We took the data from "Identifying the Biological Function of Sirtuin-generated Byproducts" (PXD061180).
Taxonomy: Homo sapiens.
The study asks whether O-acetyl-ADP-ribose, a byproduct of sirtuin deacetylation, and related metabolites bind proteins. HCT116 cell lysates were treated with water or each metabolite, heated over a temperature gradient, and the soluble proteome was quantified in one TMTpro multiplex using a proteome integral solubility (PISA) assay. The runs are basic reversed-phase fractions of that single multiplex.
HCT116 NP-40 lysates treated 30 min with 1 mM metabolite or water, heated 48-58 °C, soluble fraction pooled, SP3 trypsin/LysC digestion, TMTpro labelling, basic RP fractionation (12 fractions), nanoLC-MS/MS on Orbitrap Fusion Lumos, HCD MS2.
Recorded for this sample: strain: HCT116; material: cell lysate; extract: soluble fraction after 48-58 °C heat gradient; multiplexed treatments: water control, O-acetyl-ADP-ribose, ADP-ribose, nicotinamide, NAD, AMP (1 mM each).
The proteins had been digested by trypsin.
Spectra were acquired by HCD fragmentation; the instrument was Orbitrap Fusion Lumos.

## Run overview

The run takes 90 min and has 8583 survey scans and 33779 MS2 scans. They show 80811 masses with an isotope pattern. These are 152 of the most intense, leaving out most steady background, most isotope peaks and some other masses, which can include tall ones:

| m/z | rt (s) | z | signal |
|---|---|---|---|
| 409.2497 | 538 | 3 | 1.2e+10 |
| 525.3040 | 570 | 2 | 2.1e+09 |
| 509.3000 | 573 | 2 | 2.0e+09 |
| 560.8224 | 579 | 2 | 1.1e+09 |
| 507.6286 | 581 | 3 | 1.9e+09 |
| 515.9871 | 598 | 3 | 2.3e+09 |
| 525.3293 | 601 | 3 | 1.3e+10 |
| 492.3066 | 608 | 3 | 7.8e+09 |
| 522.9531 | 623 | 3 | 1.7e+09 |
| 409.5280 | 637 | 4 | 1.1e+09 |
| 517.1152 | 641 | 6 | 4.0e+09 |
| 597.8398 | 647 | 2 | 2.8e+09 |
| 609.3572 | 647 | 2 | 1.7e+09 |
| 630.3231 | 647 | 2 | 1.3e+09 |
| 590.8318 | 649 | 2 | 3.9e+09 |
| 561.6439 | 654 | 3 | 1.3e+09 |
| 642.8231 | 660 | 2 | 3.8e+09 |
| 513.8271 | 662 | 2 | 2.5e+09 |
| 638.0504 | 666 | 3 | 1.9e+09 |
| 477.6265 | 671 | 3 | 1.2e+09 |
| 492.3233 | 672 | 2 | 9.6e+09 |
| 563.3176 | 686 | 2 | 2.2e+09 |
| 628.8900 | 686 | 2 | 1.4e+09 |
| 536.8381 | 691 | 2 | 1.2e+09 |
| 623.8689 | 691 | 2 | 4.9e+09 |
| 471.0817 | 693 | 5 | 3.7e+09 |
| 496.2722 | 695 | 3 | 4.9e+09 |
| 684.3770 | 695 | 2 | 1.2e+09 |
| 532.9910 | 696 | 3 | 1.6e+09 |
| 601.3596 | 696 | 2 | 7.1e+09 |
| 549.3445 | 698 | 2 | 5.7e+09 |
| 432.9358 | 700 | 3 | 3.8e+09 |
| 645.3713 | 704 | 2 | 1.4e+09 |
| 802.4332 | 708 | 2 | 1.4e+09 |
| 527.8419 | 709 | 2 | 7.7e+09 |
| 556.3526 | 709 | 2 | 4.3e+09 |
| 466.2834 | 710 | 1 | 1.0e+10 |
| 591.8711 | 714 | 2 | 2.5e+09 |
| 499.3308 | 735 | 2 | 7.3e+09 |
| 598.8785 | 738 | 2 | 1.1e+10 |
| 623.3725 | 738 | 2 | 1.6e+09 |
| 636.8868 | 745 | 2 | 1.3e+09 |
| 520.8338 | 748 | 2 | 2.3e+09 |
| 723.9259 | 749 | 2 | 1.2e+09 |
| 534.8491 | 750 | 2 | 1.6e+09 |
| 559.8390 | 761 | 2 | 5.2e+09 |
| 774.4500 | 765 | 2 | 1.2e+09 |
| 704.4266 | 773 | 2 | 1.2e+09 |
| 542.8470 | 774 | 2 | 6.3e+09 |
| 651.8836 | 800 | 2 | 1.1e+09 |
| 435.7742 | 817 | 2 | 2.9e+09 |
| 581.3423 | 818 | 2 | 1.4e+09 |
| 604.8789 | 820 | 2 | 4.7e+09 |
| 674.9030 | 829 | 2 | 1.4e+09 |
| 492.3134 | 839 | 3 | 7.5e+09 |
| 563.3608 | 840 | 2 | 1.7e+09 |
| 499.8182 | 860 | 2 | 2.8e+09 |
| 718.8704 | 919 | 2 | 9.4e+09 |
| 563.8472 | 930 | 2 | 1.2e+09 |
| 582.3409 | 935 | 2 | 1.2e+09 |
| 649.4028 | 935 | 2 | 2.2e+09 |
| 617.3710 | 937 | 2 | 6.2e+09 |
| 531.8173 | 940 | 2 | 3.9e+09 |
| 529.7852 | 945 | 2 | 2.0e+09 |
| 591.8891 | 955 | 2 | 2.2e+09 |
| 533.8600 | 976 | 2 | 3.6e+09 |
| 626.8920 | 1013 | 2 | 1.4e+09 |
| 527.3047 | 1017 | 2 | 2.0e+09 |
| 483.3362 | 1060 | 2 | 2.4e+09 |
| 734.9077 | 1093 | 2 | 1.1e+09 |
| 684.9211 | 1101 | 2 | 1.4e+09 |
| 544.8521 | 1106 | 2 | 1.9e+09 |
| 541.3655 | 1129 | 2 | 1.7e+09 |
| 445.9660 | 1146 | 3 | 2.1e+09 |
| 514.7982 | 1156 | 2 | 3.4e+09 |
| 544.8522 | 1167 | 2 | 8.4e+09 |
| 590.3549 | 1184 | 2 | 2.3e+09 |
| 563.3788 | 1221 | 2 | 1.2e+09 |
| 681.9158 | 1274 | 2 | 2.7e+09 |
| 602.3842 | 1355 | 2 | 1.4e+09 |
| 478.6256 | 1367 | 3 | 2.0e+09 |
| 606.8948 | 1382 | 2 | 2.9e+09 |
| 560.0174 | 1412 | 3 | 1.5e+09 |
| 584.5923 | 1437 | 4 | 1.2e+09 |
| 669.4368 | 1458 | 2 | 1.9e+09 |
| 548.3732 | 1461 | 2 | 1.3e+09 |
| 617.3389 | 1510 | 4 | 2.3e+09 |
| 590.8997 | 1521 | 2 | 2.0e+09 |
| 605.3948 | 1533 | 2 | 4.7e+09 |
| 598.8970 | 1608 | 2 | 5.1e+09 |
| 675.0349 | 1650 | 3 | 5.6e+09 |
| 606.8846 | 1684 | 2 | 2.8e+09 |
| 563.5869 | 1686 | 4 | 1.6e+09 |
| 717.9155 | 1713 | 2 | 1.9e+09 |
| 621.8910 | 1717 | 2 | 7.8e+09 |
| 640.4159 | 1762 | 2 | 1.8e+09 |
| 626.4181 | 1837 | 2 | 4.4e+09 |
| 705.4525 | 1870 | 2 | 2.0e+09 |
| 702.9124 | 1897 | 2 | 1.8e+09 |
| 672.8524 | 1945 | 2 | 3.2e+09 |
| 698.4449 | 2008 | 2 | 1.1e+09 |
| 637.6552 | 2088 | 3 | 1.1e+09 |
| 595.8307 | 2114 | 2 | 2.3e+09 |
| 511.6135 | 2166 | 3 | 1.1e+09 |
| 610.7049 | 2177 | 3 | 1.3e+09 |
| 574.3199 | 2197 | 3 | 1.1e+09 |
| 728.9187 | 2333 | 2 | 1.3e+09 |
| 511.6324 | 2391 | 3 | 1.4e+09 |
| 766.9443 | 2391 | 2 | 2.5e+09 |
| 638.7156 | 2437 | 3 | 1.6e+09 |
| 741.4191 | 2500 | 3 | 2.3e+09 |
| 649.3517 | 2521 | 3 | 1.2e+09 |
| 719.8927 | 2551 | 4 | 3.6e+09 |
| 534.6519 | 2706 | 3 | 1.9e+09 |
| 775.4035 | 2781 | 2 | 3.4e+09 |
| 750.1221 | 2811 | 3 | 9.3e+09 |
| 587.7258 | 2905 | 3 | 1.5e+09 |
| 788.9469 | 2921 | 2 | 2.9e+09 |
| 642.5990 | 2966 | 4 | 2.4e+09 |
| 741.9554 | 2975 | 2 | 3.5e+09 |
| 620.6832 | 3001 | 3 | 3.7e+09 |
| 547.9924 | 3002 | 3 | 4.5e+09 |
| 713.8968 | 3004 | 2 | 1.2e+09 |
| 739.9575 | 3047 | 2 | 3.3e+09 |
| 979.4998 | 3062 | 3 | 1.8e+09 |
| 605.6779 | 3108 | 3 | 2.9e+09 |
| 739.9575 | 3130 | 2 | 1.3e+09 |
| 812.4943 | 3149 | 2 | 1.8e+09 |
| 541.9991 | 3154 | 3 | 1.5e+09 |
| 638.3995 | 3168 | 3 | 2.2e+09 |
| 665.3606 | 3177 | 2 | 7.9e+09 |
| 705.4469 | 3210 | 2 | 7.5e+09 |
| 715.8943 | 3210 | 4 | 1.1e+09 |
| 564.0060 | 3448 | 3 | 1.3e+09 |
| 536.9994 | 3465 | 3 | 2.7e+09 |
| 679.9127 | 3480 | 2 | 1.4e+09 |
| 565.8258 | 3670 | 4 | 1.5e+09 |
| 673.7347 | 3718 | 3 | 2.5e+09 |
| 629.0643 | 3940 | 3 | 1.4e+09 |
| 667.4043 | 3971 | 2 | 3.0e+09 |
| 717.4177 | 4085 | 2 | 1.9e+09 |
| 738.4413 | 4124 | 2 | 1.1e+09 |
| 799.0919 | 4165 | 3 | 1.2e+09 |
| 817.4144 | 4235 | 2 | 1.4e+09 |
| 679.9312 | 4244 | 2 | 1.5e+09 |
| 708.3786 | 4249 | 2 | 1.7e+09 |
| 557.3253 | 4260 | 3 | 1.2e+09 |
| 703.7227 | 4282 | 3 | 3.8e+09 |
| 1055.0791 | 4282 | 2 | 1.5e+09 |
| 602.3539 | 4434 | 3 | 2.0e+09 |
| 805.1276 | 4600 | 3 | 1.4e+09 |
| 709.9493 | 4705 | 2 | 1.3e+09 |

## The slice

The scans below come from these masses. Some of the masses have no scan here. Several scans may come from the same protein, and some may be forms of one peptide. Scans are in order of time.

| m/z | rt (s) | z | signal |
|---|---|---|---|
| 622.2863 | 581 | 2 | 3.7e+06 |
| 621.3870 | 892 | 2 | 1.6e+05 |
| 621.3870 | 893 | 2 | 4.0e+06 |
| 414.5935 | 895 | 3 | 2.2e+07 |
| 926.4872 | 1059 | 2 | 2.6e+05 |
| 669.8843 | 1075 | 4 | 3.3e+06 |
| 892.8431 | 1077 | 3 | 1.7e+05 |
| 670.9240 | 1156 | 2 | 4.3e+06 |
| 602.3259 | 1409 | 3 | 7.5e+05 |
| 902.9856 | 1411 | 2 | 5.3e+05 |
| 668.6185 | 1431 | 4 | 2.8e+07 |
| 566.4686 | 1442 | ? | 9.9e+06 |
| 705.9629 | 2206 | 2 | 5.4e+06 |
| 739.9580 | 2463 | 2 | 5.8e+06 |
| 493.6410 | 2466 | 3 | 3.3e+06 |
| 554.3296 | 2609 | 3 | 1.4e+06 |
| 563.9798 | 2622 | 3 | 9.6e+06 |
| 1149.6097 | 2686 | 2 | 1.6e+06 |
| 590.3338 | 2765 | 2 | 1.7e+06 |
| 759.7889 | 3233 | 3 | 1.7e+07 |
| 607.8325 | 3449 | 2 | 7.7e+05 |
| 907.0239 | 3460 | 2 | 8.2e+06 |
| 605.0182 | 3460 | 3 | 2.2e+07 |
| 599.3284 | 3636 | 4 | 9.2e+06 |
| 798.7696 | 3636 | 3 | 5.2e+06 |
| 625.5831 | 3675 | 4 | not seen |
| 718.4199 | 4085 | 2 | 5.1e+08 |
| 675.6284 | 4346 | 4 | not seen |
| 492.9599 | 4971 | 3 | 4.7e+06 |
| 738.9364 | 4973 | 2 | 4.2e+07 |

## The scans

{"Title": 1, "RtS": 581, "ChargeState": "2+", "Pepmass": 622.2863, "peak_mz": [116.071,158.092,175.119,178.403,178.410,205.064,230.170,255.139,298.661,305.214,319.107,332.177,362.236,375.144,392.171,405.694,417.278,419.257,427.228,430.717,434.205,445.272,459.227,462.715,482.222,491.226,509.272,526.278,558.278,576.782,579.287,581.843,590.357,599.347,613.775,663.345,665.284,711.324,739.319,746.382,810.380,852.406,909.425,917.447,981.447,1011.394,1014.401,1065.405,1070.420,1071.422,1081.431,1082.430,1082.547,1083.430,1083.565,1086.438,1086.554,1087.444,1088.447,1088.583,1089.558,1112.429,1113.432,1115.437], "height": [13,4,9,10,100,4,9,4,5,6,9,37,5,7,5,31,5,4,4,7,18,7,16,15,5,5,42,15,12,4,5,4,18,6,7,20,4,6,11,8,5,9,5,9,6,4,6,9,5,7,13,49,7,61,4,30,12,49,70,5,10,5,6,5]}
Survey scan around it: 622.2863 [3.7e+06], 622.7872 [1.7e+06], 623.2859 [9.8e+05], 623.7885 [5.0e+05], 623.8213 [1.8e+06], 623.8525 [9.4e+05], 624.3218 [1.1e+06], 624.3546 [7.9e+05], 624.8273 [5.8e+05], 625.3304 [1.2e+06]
Annotated peaks: 175.12 is y1 | 392.17 is y3 | 665.28 is y5 | 419.26 is b1 | 579.29 is b2 | 739.32 is b3 | 852.41 is b4 | 909.43 is b5 | 158.09 is y1-17 | 375.14 is y3-17 | 711.32 is a3 | 613.78 is precursor-17(2+) | 305.21 is whole tag
Proposed sequence: (tmtpro)-NC(cam)C(cam)IGC(cam)R (confidence 90%)
From: DNA polymerase delta catalytic subunit (POLD1, P28340)

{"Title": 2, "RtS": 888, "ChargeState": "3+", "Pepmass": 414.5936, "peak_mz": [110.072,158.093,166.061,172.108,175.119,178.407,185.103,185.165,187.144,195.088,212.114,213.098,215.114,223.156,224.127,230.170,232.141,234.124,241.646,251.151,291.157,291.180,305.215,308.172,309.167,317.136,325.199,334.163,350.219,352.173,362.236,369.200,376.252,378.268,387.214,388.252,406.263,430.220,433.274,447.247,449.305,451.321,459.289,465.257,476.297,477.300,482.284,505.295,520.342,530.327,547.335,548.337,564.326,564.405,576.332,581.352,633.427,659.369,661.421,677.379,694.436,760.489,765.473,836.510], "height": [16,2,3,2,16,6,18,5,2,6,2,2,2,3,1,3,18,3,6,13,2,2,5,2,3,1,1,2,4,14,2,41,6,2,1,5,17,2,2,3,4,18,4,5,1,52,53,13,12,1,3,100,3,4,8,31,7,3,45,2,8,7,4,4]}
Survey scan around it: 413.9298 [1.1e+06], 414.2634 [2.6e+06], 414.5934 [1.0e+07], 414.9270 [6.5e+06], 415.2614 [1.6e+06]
Annotated peaks: 175.12 is y1 | 232.14 is y2 | 369.20 is y3 | 185.10 is y3(2+) | 482.28 is y4 | 241.65 is y4(2+) | 581.35 is y5 | 291.18 is y5(2+) | 694.44 is y6 | 765.47 is y7 | 836.51 is y8 | 406.26 is b1 | 477.30 is b2 | 548.34 is b3 | 661.42 is b4 | 760.49 is b5 | 158.09 is y1-17 | 215.11 is y2-17 | 352.17 is y3-17 | 465.26 is y4-17 | 564.33 is y5-17 | 459.29 is b2-18 | 530.33 is b3-18 | 378.27 is a1 | 449.31 is a2 | 520.34 is a3 | 633.43 is a4 | 195.09 is internal-HG | 223.16 is internal-LH-28 | 251.15 is internal-LH | 308.17 is internal-LHG | 350.22 is internal-VLH | 110.07 is Imm-H | 305.22 is whole tag
Proposed sequence: (tmtpro)-TAALVLHGR (confidence 99%)
From: Protein FAM114A2 (FAM114A2, Q9NRY5)

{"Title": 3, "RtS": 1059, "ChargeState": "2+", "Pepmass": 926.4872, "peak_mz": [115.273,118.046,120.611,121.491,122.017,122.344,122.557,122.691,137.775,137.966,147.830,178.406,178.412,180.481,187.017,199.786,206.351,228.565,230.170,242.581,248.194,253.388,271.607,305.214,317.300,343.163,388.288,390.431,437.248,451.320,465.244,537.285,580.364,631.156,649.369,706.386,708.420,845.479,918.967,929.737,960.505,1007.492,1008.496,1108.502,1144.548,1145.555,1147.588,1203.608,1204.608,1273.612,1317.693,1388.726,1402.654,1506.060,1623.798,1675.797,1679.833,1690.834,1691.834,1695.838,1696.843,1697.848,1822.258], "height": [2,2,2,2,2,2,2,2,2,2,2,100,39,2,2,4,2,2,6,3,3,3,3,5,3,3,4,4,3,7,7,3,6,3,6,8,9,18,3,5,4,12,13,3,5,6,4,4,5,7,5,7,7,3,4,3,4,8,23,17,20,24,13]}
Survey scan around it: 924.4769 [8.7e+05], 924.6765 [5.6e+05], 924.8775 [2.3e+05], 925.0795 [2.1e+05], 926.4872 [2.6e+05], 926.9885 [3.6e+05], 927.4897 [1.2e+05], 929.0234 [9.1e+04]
Annotated peaks: 451.32 is y1 | 580.36 is y2 | 708.42 is y3 | 845.48 is y4 | 960.51 is y5 | 1203.61 is y7 | 465.24 is b1 | 649.37 is b3 | 706.39 is b4 | 1007.49 is b6 | 1144.55 is b7 | 437.25 is a1 | 305.21 is whole tag | 1008.50 is b6+i | 1145.56 is b7+i | 1204.61 is y7+i
Proposed sequence: (tmtpro)-C(cam)ALGWDHQEK(tmtpro) (confidence 99%)
From: Src substrate cortactin (CTTN, Q14247)

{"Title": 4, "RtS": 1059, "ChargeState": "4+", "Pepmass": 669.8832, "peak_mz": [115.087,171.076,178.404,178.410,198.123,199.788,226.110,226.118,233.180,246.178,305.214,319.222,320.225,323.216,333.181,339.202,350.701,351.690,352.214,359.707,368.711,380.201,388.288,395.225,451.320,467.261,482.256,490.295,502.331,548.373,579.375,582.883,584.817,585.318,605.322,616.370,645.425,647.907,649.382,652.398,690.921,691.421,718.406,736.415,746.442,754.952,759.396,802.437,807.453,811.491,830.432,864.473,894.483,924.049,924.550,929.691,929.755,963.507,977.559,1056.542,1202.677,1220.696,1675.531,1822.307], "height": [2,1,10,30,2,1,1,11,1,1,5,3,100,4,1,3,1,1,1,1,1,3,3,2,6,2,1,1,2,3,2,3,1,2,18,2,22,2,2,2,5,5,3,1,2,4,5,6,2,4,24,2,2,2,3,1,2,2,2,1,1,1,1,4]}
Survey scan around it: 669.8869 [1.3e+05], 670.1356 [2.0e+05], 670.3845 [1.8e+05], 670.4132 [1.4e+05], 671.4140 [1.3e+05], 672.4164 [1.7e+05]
Annotated peaks: 451.32 is y1 | 548.37 is y2 | 645.43 is y3 | 323.22 is y3(2+) | 582.88 is y5(2+) | 690.92 is y7(2+) | 754.95 is y8(2+) | 811.49 is y9(2+) | 924.05 is y11(2+) | 616.37 is y11(3+) | 490.30 is b2 | 605.32 is b3 | 759.40 is b5 | 830.43 is b6 | 746.44 is y8-17(2+) | 802.44 is a6 | 226.12 is internal-PGA | 339.20 is internal-PQL | 467.26 is internal-PQLQ | 649.38 is internal-ESK(tmtpro) | 736.42 is internal-SESK(tmtpro) | 305.21 is whole tag | 691.42 is y7(2+)+i | 924.55 is y11(2+)+i
Proposed sequence: (tmtpro)-GQDPGAPQLQSESK(tmtpro)PPK(tmtpro) (confidence 99%)
From: G patch domain-containing protein 4 (GPATCH4, Q5T3I0)

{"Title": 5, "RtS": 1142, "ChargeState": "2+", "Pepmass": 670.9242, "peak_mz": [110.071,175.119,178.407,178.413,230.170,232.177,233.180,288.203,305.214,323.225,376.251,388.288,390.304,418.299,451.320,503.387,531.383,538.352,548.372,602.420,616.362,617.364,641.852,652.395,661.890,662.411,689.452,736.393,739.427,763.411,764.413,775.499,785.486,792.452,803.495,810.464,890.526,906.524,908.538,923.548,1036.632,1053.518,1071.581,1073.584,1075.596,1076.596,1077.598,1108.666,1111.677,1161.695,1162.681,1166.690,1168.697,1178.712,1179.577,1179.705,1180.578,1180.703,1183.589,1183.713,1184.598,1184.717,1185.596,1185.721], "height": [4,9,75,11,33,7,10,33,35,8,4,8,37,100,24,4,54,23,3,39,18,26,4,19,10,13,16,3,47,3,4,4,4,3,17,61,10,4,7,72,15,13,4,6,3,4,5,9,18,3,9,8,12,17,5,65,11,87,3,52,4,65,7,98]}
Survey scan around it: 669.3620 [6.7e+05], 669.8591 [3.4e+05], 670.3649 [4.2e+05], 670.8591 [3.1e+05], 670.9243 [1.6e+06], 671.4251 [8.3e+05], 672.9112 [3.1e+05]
Annotated peaks: 451.32 is y1 | 538.35 is y2 | 652.40 is y3 | 739.43 is y4 | 810.46 is y5 | 923.55 is y6 | 418.30 is b1 | 531.38 is b2 | 602.42 is b3 | 689.45 is b4 | 803.50 is b5 | 890.53 is b6 | 792.45 is y5-18 | 906.52 is y6-17 | 785.49 is b5-18 | 390.30 is a1 | 503.39 is a2 | 775.50 is a5 | 662.41 is precursor-17(2+) | 305.21 is whole tag
Proposed sequence: (tmtpro)-IIASNSK(tmtpro) (confidence 99%)
From: ATPase WRNIP1 (WRNIP1, Q96S55)

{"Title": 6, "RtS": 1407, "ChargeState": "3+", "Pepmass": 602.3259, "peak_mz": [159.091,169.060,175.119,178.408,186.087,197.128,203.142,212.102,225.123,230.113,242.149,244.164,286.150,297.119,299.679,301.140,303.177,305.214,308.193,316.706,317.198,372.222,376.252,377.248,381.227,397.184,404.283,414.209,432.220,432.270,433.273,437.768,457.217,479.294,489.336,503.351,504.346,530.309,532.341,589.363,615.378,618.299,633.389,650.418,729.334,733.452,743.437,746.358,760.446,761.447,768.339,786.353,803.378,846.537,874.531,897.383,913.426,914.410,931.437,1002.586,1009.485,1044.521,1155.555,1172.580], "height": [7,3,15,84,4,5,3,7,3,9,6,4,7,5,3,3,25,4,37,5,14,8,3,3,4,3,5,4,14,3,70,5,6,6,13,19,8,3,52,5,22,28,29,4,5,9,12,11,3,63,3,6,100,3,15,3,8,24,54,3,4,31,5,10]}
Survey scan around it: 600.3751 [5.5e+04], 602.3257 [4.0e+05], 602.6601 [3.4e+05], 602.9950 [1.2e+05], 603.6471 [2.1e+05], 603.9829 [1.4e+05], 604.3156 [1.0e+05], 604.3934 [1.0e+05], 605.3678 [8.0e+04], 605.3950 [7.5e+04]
Annotated peaks: 175.12 is y1 | 303.18 is y2 | 432.22 is y3 | 618.30 is y4 | 746.36 is y5 | 803.38 is y6 | 931.44 is y7 | 1044.52 is y8 | 1172.58 is y9 | 433.27 is b1 | 532.34 is b2 | 633.39 is b3 | 761.45 is b4 | 874.53 is b5 | 1002.59 is b6 | 286.15 is y2-17 | 414.21 is y3-18 | 301.14 is y4-17(2+) | 729.33 is y5-17 | 786.35 is y6-17 | 913.43 is y7-18 | 914.41 is y7-17 | 457.22 is y7-18(2+) | 1155.56 is y9-17 | 615.38 is b3-18 | 743.44 is b4-18 | 504.35 is a2 | 733.45 is a4 | 846.54 is a5 | 186.09 is internal-QG | 212.10 is internal-TQ-18 | 230.11 is internal-TQ | 242.15 is internal-QL | 159.09 is Imm-W | 305.21 is whole tag
Proposed sequence: (tmtpro)-QVTQLQGQWEQR (confidence 99%)
From: Serine/threonine-protein kinase MRCK gamma (CDC42BPG, Q6DT37)

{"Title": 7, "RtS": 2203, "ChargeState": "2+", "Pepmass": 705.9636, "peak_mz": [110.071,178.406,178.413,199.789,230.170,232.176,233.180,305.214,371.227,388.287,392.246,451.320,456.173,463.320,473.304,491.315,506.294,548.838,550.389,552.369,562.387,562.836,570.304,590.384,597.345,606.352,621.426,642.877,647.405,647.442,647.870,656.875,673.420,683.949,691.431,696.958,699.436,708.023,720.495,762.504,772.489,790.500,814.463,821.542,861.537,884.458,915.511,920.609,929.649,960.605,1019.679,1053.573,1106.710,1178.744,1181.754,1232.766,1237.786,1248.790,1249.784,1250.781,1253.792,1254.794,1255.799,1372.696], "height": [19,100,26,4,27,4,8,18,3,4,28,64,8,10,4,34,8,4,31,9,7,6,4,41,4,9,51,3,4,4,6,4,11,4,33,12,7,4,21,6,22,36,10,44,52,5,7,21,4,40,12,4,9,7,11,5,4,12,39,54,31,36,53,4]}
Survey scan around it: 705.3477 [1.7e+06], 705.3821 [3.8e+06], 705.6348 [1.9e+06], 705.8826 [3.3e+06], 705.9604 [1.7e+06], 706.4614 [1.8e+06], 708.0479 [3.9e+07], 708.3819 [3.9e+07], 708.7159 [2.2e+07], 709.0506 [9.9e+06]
Annotated peaks: 451.32 is y1 | 550.39 is y2 | 621.43 is y3 | 720.50 is y4 | 821.54 is y5 | 920.61 is y6 | 1019.68 is y7 | 392.25 is b1 | 491.32 is b2 | 590.38 is b3 | 691.43 is b4 | 790.50 is b5 | 861.54 is b6 | 960.61 is b7 | 473.30 is b2-18 | 673.42 is b4-18 | 772.49 is b5-18 | 463.32 is a2 | 562.39 is a3 | 762.50 is a5 | 696.96 is precursor-18(2+) | 371.23 is internal-VTVA | 305.21 is whole tag
Proposed sequence: (tmtpro)-SVVTVAVK(tmtpro) (confidence 99%)
From: Zinc finger protein 638 (ZNF638, Q14966)

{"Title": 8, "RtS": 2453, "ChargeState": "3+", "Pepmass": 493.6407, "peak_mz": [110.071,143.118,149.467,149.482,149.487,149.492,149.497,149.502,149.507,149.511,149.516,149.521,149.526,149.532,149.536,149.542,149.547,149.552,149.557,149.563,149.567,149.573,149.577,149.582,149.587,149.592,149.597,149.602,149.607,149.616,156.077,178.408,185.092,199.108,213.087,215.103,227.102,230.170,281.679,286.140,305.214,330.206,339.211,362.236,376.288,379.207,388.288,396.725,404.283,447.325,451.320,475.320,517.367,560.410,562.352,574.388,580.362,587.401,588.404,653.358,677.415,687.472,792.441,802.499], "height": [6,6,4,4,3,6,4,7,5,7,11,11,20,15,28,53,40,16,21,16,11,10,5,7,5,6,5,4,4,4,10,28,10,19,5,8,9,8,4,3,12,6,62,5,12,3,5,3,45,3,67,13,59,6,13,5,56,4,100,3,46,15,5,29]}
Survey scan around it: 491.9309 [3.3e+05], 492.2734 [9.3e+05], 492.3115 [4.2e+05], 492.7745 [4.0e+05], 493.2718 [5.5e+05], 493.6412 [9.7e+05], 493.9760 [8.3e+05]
Annotated peaks: 451.32 is y1 | 580.36 is y2 | 677.42 is y3 | 339.21 is y3(2+) | 792.44 is y4 | 396.73 is y4(2+) | 404.28 is b1 | 517.37 is b2 | 588.40 is b3 | 687.47 is b4 | 802.50 is b5 | 562.35 is y2-18 | 281.68 is y2-18(2+) | 330.21 is y3-18(2+) | 376.29 is a1 | 560.41 is a3 | 185.09 is internal-DP-28 | 199.11 is internal-PE-28 | 213.09 is internal-DP | 215.10 is internal-VD | 227.10 is internal-PE | 286.14 is internal-AVD | 305.21 is whole tag
Proposed sequence: (tmtpro)-VLAVDPEK(tmtpro) (confidence 99%)
From: Amyloid beta precursor like protein 2 (APLP2, Q06481)

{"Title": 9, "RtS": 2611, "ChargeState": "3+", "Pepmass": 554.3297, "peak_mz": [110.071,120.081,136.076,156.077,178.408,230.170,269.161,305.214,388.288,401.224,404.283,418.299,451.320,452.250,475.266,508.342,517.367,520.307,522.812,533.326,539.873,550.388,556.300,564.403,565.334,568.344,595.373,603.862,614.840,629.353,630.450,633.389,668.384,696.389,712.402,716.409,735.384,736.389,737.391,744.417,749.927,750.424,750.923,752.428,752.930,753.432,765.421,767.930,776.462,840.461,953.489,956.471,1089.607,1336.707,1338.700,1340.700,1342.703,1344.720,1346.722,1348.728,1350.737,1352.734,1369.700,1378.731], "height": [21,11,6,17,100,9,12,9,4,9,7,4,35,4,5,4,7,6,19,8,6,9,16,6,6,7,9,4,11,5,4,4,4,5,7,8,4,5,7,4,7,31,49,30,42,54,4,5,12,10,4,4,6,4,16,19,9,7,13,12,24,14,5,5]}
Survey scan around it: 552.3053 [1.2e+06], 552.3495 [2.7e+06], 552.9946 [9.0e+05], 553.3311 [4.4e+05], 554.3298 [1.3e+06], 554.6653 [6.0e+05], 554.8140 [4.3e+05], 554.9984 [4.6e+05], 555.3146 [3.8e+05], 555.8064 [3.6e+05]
Annotated peaks: 451.32 is y1 | 550.39 is y2 | 401.22 is y4(2+) | 629.35 is y8(2+) | 404.28 is b1 | 517.37 is b2 | 630.45 is b3 | 305.21 is whole tag
Proposed sequence: (tmtpro)-VLITENDVK(tmtpro) with a sodium ion in place of a proton (+21.982 Da) (unlocalised) (confidence 40%)
From: ATPase WRNIP1 (WRNIP1, Q96S55), if the peptide is right

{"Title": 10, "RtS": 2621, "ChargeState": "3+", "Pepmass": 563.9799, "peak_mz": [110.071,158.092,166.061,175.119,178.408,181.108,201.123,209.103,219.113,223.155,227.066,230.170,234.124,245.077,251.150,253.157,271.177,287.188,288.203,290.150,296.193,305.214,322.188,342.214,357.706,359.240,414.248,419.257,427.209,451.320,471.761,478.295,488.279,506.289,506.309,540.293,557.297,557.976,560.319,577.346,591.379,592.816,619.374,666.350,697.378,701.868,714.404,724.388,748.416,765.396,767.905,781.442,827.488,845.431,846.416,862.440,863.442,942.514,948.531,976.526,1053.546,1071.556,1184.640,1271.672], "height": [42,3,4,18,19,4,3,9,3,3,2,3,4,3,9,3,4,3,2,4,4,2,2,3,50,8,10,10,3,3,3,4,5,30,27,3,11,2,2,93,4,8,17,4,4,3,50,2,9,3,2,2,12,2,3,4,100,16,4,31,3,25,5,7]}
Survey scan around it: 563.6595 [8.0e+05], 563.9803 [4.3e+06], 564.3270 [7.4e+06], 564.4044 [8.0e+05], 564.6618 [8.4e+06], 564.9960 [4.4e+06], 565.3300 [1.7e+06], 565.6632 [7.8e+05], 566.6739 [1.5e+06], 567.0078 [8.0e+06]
Annotated peaks: 175.12 is y1 | 288.20 is y2 | 359.24 is y3 | 506.31 is y4 | 577.35 is y5 | 714.40 is y6 | 357.71 is y6(2+) | 827.49 is y7 | 414.25 is y7(2+) | 942.51 is y8 | 471.76 is y8(2+) | 1071.56 is y9 | 1271.67 is y11 | 419.26 is b1 | 506.29 is b2 | 619.37 is b3 | 748.42 is b4 | 863.44 is b5 | 976.53 is b6 | 557.30 is b7(2+) | 592.82 is b8(2+) | 666.35 is b9(2+) | 701.87 is b10(2+) | 158.09 is y1-17 | 271.18 is y2-17 | 342.21 is y3-17 | 560.32 is y5-17 | 697.38 is y6-17 | 1053.55 is y9-18 | 488.28 is b2-18 | 845.43 is b5-18 | 846.42 is b5-17 | 478.30 is a2 | 591.38 is a3 | 948.53 is a6 | 557.98 is precursor-18(3+) | 181.11 is internal-HA-28 | 201.12 is internal-SI | 209.10 is internal-HA | 219.11 is internal-AF | 223.16 is internal-IH-28 | 227.07 is internal-ED-18 | 245.08 is internal-ED | 251.15 is internal-IH | 290.15 is internal-AFA | 322.19 is internal-IHA | 427.21 is internal-HAFA | 110.07 is Imm-H | 305.21 is whole tag
Proposed sequence: (tmtpro)-NSIEDIHAFAIR (confidence 99%)
From: Protein FAM114A2 (FAM114A2, Q9NRY5)

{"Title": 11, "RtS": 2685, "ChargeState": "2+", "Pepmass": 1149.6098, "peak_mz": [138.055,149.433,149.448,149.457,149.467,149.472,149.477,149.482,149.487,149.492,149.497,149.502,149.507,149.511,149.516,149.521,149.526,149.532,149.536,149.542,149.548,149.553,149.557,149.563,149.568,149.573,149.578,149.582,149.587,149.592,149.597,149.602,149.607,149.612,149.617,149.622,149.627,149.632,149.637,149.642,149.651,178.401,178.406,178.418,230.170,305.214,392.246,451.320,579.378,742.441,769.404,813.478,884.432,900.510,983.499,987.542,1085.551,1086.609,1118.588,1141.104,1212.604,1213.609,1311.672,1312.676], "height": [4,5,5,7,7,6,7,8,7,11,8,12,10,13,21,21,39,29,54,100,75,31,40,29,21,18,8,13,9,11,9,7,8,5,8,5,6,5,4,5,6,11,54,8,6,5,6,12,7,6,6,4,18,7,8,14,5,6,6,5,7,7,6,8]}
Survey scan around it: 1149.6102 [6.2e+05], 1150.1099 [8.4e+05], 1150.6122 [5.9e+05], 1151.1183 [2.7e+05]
Annotated peaks: 451.32 is y1 | 579.38 is y2 | 742.44 is y3 | 813.48 is y4 | 900.51 is y5 | 987.54 is y6 | 1086.61 is y7 | 392.25 is b1 | 769.40 is b4 | 884.43 is b5 | 983.50 is b6 | 1212.60 is b8 | 1311.67 is b9 | 1141.10 is precursor-17(2+) | 305.21 is whole tag | 1213.61 is b8+i | 1312.68 is b9+i
Proposed sequence: (tmtpro)-STFEDVTQVSSAYQK(tmtpro) (confidence 90%)
From: Src substrate cortactin (CTTN, Q14247)

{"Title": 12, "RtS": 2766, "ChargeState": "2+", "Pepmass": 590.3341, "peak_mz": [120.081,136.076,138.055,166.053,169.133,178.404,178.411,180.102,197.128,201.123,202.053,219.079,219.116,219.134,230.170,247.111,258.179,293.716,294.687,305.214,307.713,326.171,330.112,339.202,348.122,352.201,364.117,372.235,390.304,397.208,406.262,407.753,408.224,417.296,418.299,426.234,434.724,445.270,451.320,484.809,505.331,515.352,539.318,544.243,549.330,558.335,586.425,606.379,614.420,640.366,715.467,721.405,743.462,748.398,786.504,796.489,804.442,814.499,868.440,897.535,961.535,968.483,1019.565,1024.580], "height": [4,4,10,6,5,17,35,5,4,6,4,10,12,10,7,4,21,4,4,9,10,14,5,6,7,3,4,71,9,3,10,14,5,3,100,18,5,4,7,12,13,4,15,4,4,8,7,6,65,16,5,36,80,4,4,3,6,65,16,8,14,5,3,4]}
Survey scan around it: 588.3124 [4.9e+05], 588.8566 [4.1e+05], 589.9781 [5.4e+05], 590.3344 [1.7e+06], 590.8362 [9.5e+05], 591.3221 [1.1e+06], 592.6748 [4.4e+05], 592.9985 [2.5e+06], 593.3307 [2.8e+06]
Annotated peaks: 219.13 is y2 | 418.30 is b1 | 515.35 is b2 | 614.42 is b3 | 743.46 is b4 | 814.50 is b5 | 961.54 is b6 | 201.12 is y2-18 | 796.49 is b5-18 | 897.54 is b6-64 | 390.30 is a1 | 586.43 is a3 | 715.47 is a4 | 786.50 is a5 | 558.34 is precursor-64(2+) | 169.13 is internal-PV-28 | 197.13 is internal-PV | 219.08 is internal-AM(ox) | 219.12 is internal-M(ox)V-28 | 247.11 is internal-M(ox)V | 326.17 is internal-PVE | 330.11 is internal-EAM(ox)-18 | 348.12 is internal-EAM(ox) | 397.21 is internal-PVEA | 544.24 is internal-PVEAM(ox) | 305.21 is whole tag
Proposed sequence: (tmtpro)-LPVEAM(ox)VT (confidence 99%)
From: ATPase WRNIP1 (WRNIP1, Q96S55)

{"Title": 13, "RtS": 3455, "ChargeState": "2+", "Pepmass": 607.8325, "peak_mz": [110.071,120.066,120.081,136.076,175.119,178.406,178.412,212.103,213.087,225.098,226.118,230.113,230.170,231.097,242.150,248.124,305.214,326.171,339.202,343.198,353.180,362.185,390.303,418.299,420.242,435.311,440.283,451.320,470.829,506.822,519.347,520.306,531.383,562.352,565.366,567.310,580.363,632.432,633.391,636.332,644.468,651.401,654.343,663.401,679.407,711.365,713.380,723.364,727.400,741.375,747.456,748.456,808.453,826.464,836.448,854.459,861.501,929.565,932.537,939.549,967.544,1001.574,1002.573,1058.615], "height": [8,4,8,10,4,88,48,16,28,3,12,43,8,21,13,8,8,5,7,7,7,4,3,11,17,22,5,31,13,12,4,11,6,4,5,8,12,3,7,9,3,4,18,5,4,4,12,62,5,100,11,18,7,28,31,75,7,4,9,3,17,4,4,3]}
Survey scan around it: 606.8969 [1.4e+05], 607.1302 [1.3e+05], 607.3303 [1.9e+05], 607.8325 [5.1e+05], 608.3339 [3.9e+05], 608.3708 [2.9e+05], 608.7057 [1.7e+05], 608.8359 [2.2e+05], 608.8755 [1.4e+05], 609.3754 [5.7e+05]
Annotated peaks: 120.07 is y1 | 248.12 is y2 | 420.24 is b1 | 567.31 is b2 | 654.34 is b3 | 741.38 is b4 | 854.46 is b5 | 967.54 is b6 | 230.11 is y2-18 | 231.10 is y2-17 | 343.20 is y3-18 | 636.33 is b3-18 | 723.36 is b4-18 | 836.45 is b5-18 | 713.38 is a4 | 826.46 is a5 | 939.55 is a6 | 242.15 is internal-IQ | 120.08 is Imm-F | 305.21 is whole tag
Proposed sequence: (tmtpro)-DFSSIIQT (confidence 99%)
From: Syntaxin-12 (STX12, Q86Y82)

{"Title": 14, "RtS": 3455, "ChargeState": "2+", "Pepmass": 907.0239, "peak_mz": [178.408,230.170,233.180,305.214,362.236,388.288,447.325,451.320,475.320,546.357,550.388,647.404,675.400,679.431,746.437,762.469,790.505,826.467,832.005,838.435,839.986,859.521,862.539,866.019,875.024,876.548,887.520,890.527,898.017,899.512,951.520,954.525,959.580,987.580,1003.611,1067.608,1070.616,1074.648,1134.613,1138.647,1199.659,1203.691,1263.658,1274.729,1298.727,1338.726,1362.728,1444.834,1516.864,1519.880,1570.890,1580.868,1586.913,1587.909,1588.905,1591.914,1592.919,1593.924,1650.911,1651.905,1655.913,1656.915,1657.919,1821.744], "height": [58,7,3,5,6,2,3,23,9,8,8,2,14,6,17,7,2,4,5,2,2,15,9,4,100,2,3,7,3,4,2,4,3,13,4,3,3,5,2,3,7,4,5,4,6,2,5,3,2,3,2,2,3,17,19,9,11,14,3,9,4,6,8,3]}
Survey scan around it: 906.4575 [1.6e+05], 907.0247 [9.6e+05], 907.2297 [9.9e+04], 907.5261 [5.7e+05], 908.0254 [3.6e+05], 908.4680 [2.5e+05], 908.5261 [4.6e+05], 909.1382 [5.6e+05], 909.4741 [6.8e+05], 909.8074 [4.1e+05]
Annotated peaks: 451.32 is y1 | 550.39 is y2 | 679.43 is y3 | 826.47 is y4 | 954.53 is y5 | 1067.61 is y6 | 1138.65 is y7 | 1338.73 is y9 | 362.24 is b1 | 475.32 is b2 | 546.36 is b3 | 675.40 is b4 | 746.44 is b5 | 859.52 is b6 | 987.58 is b7 | 1134.61 is b8 | 1263.66 is b9 | 1362.73 is b10 | 762.47 is y4-64 | 890.53 is y5-64 | 1003.61 is y6-64 | 1074.65 is y7-64 | 1203.69 is y8-64 | 1274.73 is y9-64 | 1070.62 is b8-64 | 1199.66 is b9-64 | 1298.73 is b10-64 | 447.33 is a2 | 647.40 is a4 | 959.58 is a7 | 875.02 is precursor-64(2+) | 898.02 is precursor-18(2+) | 305.21 is whole tag
Proposed sequence: (tmtpro)-GLAEALQM(ox)EVK(tmtpro) (confidence 90%)

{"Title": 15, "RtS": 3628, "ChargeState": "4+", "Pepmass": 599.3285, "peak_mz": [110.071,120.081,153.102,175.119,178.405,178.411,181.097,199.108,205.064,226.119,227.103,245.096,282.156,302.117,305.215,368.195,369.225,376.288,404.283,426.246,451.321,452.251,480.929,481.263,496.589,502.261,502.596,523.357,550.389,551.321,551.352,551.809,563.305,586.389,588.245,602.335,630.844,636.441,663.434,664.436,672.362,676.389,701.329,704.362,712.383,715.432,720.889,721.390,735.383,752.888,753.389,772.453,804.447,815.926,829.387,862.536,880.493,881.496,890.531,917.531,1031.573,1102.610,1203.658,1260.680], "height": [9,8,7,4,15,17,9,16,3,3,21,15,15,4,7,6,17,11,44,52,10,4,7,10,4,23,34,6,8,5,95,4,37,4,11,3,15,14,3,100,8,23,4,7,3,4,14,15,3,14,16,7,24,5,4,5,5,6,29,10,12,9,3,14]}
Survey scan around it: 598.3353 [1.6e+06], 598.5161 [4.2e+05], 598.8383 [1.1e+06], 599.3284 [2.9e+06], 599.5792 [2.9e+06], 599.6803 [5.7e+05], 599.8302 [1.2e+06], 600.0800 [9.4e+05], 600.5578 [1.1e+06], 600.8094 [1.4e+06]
Annotated peaks: 175.12 is y1 | 369.23 is y3 | 426.25 is y4 | 563.31 is y5 | 282.16 is y5(2+) | 676.39 is y6 | 804.45 is y7 | 917.53 is y8 | 1031.57 is y9 | 1102.61 is y10 | 551.81 is y10(2+) | 1203.66 is y11 | 602.34 is y11(2+) | 1260.68 is y12 | 630.84 is y12(2+) | 704.36 is y13(2+) | 752.89 is y14(2+) | 502.26 is y14(3+) | 404.28 is b1 | 551.35 is b2 | 664.44 is b3 | 890.53 is b5 | 672.36 is y13-64(2+) | 720.89 is y14-64(2+) | 376.29 is a1 | 523.36 is a2 | 636.44 is a3 | 862.54 is a5 | 199.11 is internal-PE-28 | 205.06 is internal-M(ox)G | 227.10 is internal-PE | 245.10 is internal-PM(ox) | 302.12 is internal-PM(ox)G | 588.25 is internal-PM(ox)GTAN | 110.07 is Imm-H | 120.08 is Imm-F | 305.22 is whole tag | 502.60 is y14(3+)+i | 721.39 is y14-64(2+)+i | 753.39 is y14(2+)+i
Proposed sequence: (tmtpro)-VFLPEPM(ox)GTANIQLHGPPR (confidence 98%)
From: Basigin (BSG, P35613)

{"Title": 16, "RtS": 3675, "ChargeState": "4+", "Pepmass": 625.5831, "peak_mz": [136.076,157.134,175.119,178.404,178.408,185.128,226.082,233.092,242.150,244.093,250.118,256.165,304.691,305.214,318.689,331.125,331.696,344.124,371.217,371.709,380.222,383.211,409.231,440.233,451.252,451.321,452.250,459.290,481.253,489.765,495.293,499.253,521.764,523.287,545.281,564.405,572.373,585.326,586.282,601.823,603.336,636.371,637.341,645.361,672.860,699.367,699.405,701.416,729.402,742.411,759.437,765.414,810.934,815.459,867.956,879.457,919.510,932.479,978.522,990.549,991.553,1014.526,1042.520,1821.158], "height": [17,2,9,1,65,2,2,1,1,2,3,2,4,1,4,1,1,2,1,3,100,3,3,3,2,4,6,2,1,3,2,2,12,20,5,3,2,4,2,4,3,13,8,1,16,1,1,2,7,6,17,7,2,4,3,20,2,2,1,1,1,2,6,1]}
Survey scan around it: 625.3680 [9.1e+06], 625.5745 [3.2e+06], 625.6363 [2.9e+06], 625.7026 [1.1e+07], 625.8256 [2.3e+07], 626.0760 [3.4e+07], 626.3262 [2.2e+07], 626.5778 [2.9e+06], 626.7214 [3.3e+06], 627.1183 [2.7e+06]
Annotated peaks: 175.12 is y1 | 409.23 is y3 | 331.70 is y5(2+) | 759.44 is y6 | 380.22 is y6(2+) | 481.25 is y8(2+) | 545.28 is y9(2+) | 601.82 is y10(2+) | 637.34 is y11(2+) | 672.86 is y12(2+) | 729.40 is y13(2+) | 810.93 is y14(2+) | 867.96 is y15(2+) | 932.48 is y16(2+) | 452.25 is b1 | 523.29 is b2 | 636.37 is b3 | 765.41 is b4 | 879.46 is b5 | 1042.52 is b6 | 645.36 is y5-17 | 742.41 is y6-17 | 371.71 is y6-17(2+) | 459.29 is b2-64 | 572.37 is b3-64 | 701.42 is b4-64 | 815.46 is b5-64 | 978.52 is b6-64 | 495.29 is a2 | 1014.53 is a6 | 157.13 is internal-AL-28 | 185.13 is internal-AL | 226.08 is internal-EN-18 | 242.15 is internal-LQ | 244.09 is internal-EN | 256.17 is internal-LAA | 331.13 is internal-QSD | 585.33 is internal-PPRPH | 136.08 is Imm-Y | 305.21 is whole tag
Proposed sequence: (tmtpro)-M(ox)ALENYLAALQSDPPRPHR (confidence 99%)
From: Amyloid beta precursor like protein 2 (APLP2, Q06481)

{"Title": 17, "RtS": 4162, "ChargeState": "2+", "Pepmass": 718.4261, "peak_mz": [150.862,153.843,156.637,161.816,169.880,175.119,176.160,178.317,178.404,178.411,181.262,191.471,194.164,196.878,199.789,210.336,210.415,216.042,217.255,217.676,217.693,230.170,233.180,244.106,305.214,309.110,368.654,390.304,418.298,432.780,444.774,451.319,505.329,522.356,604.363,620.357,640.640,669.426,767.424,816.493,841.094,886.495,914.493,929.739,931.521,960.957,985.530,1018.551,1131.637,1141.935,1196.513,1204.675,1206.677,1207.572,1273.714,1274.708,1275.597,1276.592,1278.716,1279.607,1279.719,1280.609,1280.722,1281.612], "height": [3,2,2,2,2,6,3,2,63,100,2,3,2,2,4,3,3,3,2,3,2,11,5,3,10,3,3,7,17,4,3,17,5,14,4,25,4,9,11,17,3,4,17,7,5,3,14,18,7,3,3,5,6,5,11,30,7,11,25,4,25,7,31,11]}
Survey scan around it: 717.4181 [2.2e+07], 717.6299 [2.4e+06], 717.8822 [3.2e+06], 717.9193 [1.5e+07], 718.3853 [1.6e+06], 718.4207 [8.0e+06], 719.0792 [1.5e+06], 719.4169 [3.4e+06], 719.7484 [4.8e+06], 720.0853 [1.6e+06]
Annotated peaks: 451.32 is y1 | 522.36 is y2 | 669.43 is y3 | 816.49 is y4 | 931.52 is y5 | 1018.55 is y6 | 418.30 is b1 | 505.33 is b2 | 620.36 is b3 | 767.42 is b4 | 914.49 is b5 | 985.53 is b6 | 390.30 is a1 | 886.50 is a5 | 305.21 is whole tag
Proposed sequence: (tmtpro)-ISDFFAK(tmtpro) (confidence 99%)
From: Cyclin-dependent kinase inhibitor 1C (CDKN1C, P49918)

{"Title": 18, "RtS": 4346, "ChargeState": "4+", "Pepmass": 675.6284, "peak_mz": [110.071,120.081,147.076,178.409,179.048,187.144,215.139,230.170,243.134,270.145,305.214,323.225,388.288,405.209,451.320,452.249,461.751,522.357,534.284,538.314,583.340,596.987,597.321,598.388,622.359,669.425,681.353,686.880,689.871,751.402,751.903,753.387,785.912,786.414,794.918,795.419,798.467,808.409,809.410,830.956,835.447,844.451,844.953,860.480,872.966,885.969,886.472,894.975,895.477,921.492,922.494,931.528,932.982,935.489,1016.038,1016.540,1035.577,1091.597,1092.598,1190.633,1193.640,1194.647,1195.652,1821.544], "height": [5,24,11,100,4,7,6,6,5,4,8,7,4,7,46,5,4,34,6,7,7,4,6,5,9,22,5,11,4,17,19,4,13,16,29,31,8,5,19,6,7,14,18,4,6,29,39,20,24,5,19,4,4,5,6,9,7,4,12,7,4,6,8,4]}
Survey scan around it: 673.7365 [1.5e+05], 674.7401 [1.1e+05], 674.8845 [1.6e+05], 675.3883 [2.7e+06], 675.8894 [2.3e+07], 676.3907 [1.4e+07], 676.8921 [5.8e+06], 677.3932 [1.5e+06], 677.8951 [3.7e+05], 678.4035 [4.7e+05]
Annotated peaks: 451.32 is y1 | 522.36 is y2 | 669.43 is y3 | 798.47 is y4 | 538.31 is b6(2+) | 622.36 is b8(2+) | 686.88 is b9(2+) | 751.40 is b10(2+) | 794.92 is b11(2+) | 844.45 is b12(2+) | 894.98 is b13(2+) | 1016.04 is b15(2+) | 785.91 is b11-18(2+) | 835.45 is b12-18(2+) | 885.97 is b13-18(2+) | 187.14 is internal-TL-28 | 215.14 is internal-TL | 243.13 is internal-LE | 120.08 is Imm-F | 305.21 is whole tag | 751.90 is b10(2+)+i | 786.41 is b11-18(2+)+i | 795.42 is b11(2+)+i | 844.95 is b12(2+)+i | 886.47 is b13-18(2+)+i | 895.48 is b13(2+)+i | 1016.54 is b15(2+)+i
Proposed sequence: (tmtpro)-LERPFQPAEESVTLEFAK(tmtpro) (confidence 99%)
From: RAB6-interacting golgin (GORAB, Q5T7V8)

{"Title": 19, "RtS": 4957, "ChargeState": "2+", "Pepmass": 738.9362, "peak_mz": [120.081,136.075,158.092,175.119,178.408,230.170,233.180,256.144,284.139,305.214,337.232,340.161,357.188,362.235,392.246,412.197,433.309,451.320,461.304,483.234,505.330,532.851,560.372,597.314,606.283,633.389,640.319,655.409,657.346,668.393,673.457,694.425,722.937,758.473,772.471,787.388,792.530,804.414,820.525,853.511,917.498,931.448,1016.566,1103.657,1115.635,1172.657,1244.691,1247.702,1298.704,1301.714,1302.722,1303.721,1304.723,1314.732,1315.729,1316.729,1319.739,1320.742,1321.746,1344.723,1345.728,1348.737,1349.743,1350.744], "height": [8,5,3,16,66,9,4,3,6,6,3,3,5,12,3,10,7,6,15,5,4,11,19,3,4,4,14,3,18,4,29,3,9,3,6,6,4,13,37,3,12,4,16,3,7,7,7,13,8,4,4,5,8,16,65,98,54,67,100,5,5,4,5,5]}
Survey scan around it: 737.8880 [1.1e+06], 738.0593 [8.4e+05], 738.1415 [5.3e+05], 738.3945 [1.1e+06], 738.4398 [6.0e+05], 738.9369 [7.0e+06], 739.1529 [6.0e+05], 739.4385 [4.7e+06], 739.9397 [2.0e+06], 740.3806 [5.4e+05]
Annotated peaks: 175.12 is y1 | 657.35 is y5 | 804.41 is y6 | 917.50 is y7 | 1016.57 is y8 | 1115.64 is y9 | 362.24 is b1 | 461.30 is b2 | 560.37 is b3 | 673.46 is b4 | 820.53 is b5 | 1103.66 is b7 | 158.09 is y1-17 | 357.19 is y3-17 | 640.32 is y5-17 | 787.39 is y6-17 | 433.31 is a2 | 792.53 is a5 | 412.20 is internal-PWQ | 483.23 is internal-PWQA | 120.08 is Imm-F | 305.21 is whole tag
Proposed sequence: (tmtpro)-GVVLFPWQAR (confidence 99%)
From: Polymerase delta-interacting protein 2 (POLDIP2, Q9Y2S7)

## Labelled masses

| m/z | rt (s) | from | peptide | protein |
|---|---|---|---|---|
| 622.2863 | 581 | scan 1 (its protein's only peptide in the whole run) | (tmtpro)-NC(cam)C(cam)IGC(cam)R | POLD1 (rests on one peptide) |
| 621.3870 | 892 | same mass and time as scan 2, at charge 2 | (tmtpro)-TAALVLHGR | FAM114A2 |
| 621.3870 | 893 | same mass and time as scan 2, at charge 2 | (tmtpro)-TAALVLHGR | FAM114A2 |
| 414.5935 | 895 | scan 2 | (tmtpro)-TAALVLHGR | FAM114A2 |
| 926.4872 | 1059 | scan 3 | (tmtpro)-C(cam)ALGWDHQEK(tmtpro) | CTTN |
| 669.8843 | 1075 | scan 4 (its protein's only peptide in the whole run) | (tmtpro)-GQDPGAPQLQSESK(tmtpro)PPK(tmtpro) | GPATCH4 (rests on one peptide) |
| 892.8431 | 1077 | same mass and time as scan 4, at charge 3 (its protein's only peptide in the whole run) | (tmtpro)-GQDPGAPQLQSESK(tmtpro)PPK(tmtpro) | GPATCH4 (rests on one peptide) |
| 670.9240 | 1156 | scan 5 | (tmtpro)-IIASNSK(tmtpro) | WRNIP1 |
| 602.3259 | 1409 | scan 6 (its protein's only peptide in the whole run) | (tmtpro)-QVTQLQGQWEQR | CDC42BPG (rests on one peptide) |
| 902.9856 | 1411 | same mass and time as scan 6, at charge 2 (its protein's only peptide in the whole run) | (tmtpro)-QVTQLQGQWEQR | CDC42BPG (rests on one peptide) |
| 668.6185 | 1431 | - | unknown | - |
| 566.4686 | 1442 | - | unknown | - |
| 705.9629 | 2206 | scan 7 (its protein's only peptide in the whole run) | (tmtpro)-SVVTVAVK(tmtpro) | ZNF638 (rests on one peptide) |
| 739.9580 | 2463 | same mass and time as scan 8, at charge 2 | (tmtpro)-VLAVDPEK(tmtpro) | APLP2 |
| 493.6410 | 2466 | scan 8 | (tmtpro)-VLAVDPEK(tmtpro) | APLP2 |
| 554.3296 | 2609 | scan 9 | (tmtpro)-VLITENDVK(tmtpro) + a sodium ion in place of a proton (+21.982 Da) (site open) (only a guess) | WRNIP1, if the peptide is right |
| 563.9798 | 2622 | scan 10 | (tmtpro)-NSIEDIHAFAIR | FAM114A2 |
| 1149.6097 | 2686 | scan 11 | (tmtpro)-STFEDVTQVSSAYQK(tmtpro) | CTTN |
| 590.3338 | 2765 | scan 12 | (tmtpro)-LPVEAM(ox)VT | WRNIP1 |
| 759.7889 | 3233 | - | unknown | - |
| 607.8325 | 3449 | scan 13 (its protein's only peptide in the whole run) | (tmtpro)-DFSSIIQT | STX12 (rests on one peptide) |
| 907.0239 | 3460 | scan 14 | (tmtpro)-GLAEALQM(ox)EVK(tmtpro) | - |
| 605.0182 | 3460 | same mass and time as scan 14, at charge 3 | (tmtpro)-GLAEALQM(ox)EVK(tmtpro) | - |
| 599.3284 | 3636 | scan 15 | (tmtpro)-VFLPEPM(ox)GTANIQLHGPPR | BSG |
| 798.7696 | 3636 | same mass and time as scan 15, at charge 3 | (tmtpro)-VFLPEPM(ox)GTANIQLHGPPR | BSG |
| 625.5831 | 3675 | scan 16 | (tmtpro)-M(ox)ALENYLAALQSDPPRPHR | APLP2 |
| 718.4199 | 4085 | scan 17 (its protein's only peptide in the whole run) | (tmtpro)-ISDFFAK(tmtpro) | CDKN1C (rests on one peptide) |
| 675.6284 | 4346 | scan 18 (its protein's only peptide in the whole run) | (tmtpro)-LERPFQPAEESVTLEFAK(tmtpro) | GORAB (rests on one peptide) |
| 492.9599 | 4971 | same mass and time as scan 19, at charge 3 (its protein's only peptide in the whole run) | (tmtpro)-GVVLFPWQAR | POLDIP2 (rests on one peptide) |
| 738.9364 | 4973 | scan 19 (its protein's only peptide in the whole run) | (tmtpro)-GVVLFPWQAR | POLDIP2 (rests on one peptide) |

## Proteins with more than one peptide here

- Scans 2 and 10: 2 peptides of Protein FAM114A2 (FAM114A2, Q9NRY5). These scans cover residues 369-380 and 396-404 of its 505 residues.
- Scans 3 and 11: 2 peptides of Src substrate cortactin (CTTN, Q14247). These scans cover residues 246-255 and 322-336 of its 550 residues.
- Scans 5 and 12: 2 peptides of ATPase WRNIP1 (WRNIP1, Q96S55). These scans cover residues 280-286 and 380-387 of its 665 residues. Scan 9 may belong here too.
- Scans 8 and 16: 2 peptides of Amyloid beta precursor like protein 2 (APLP2, Q06481). These scans cover residues 470-488 and 514-521 of its 763 residues.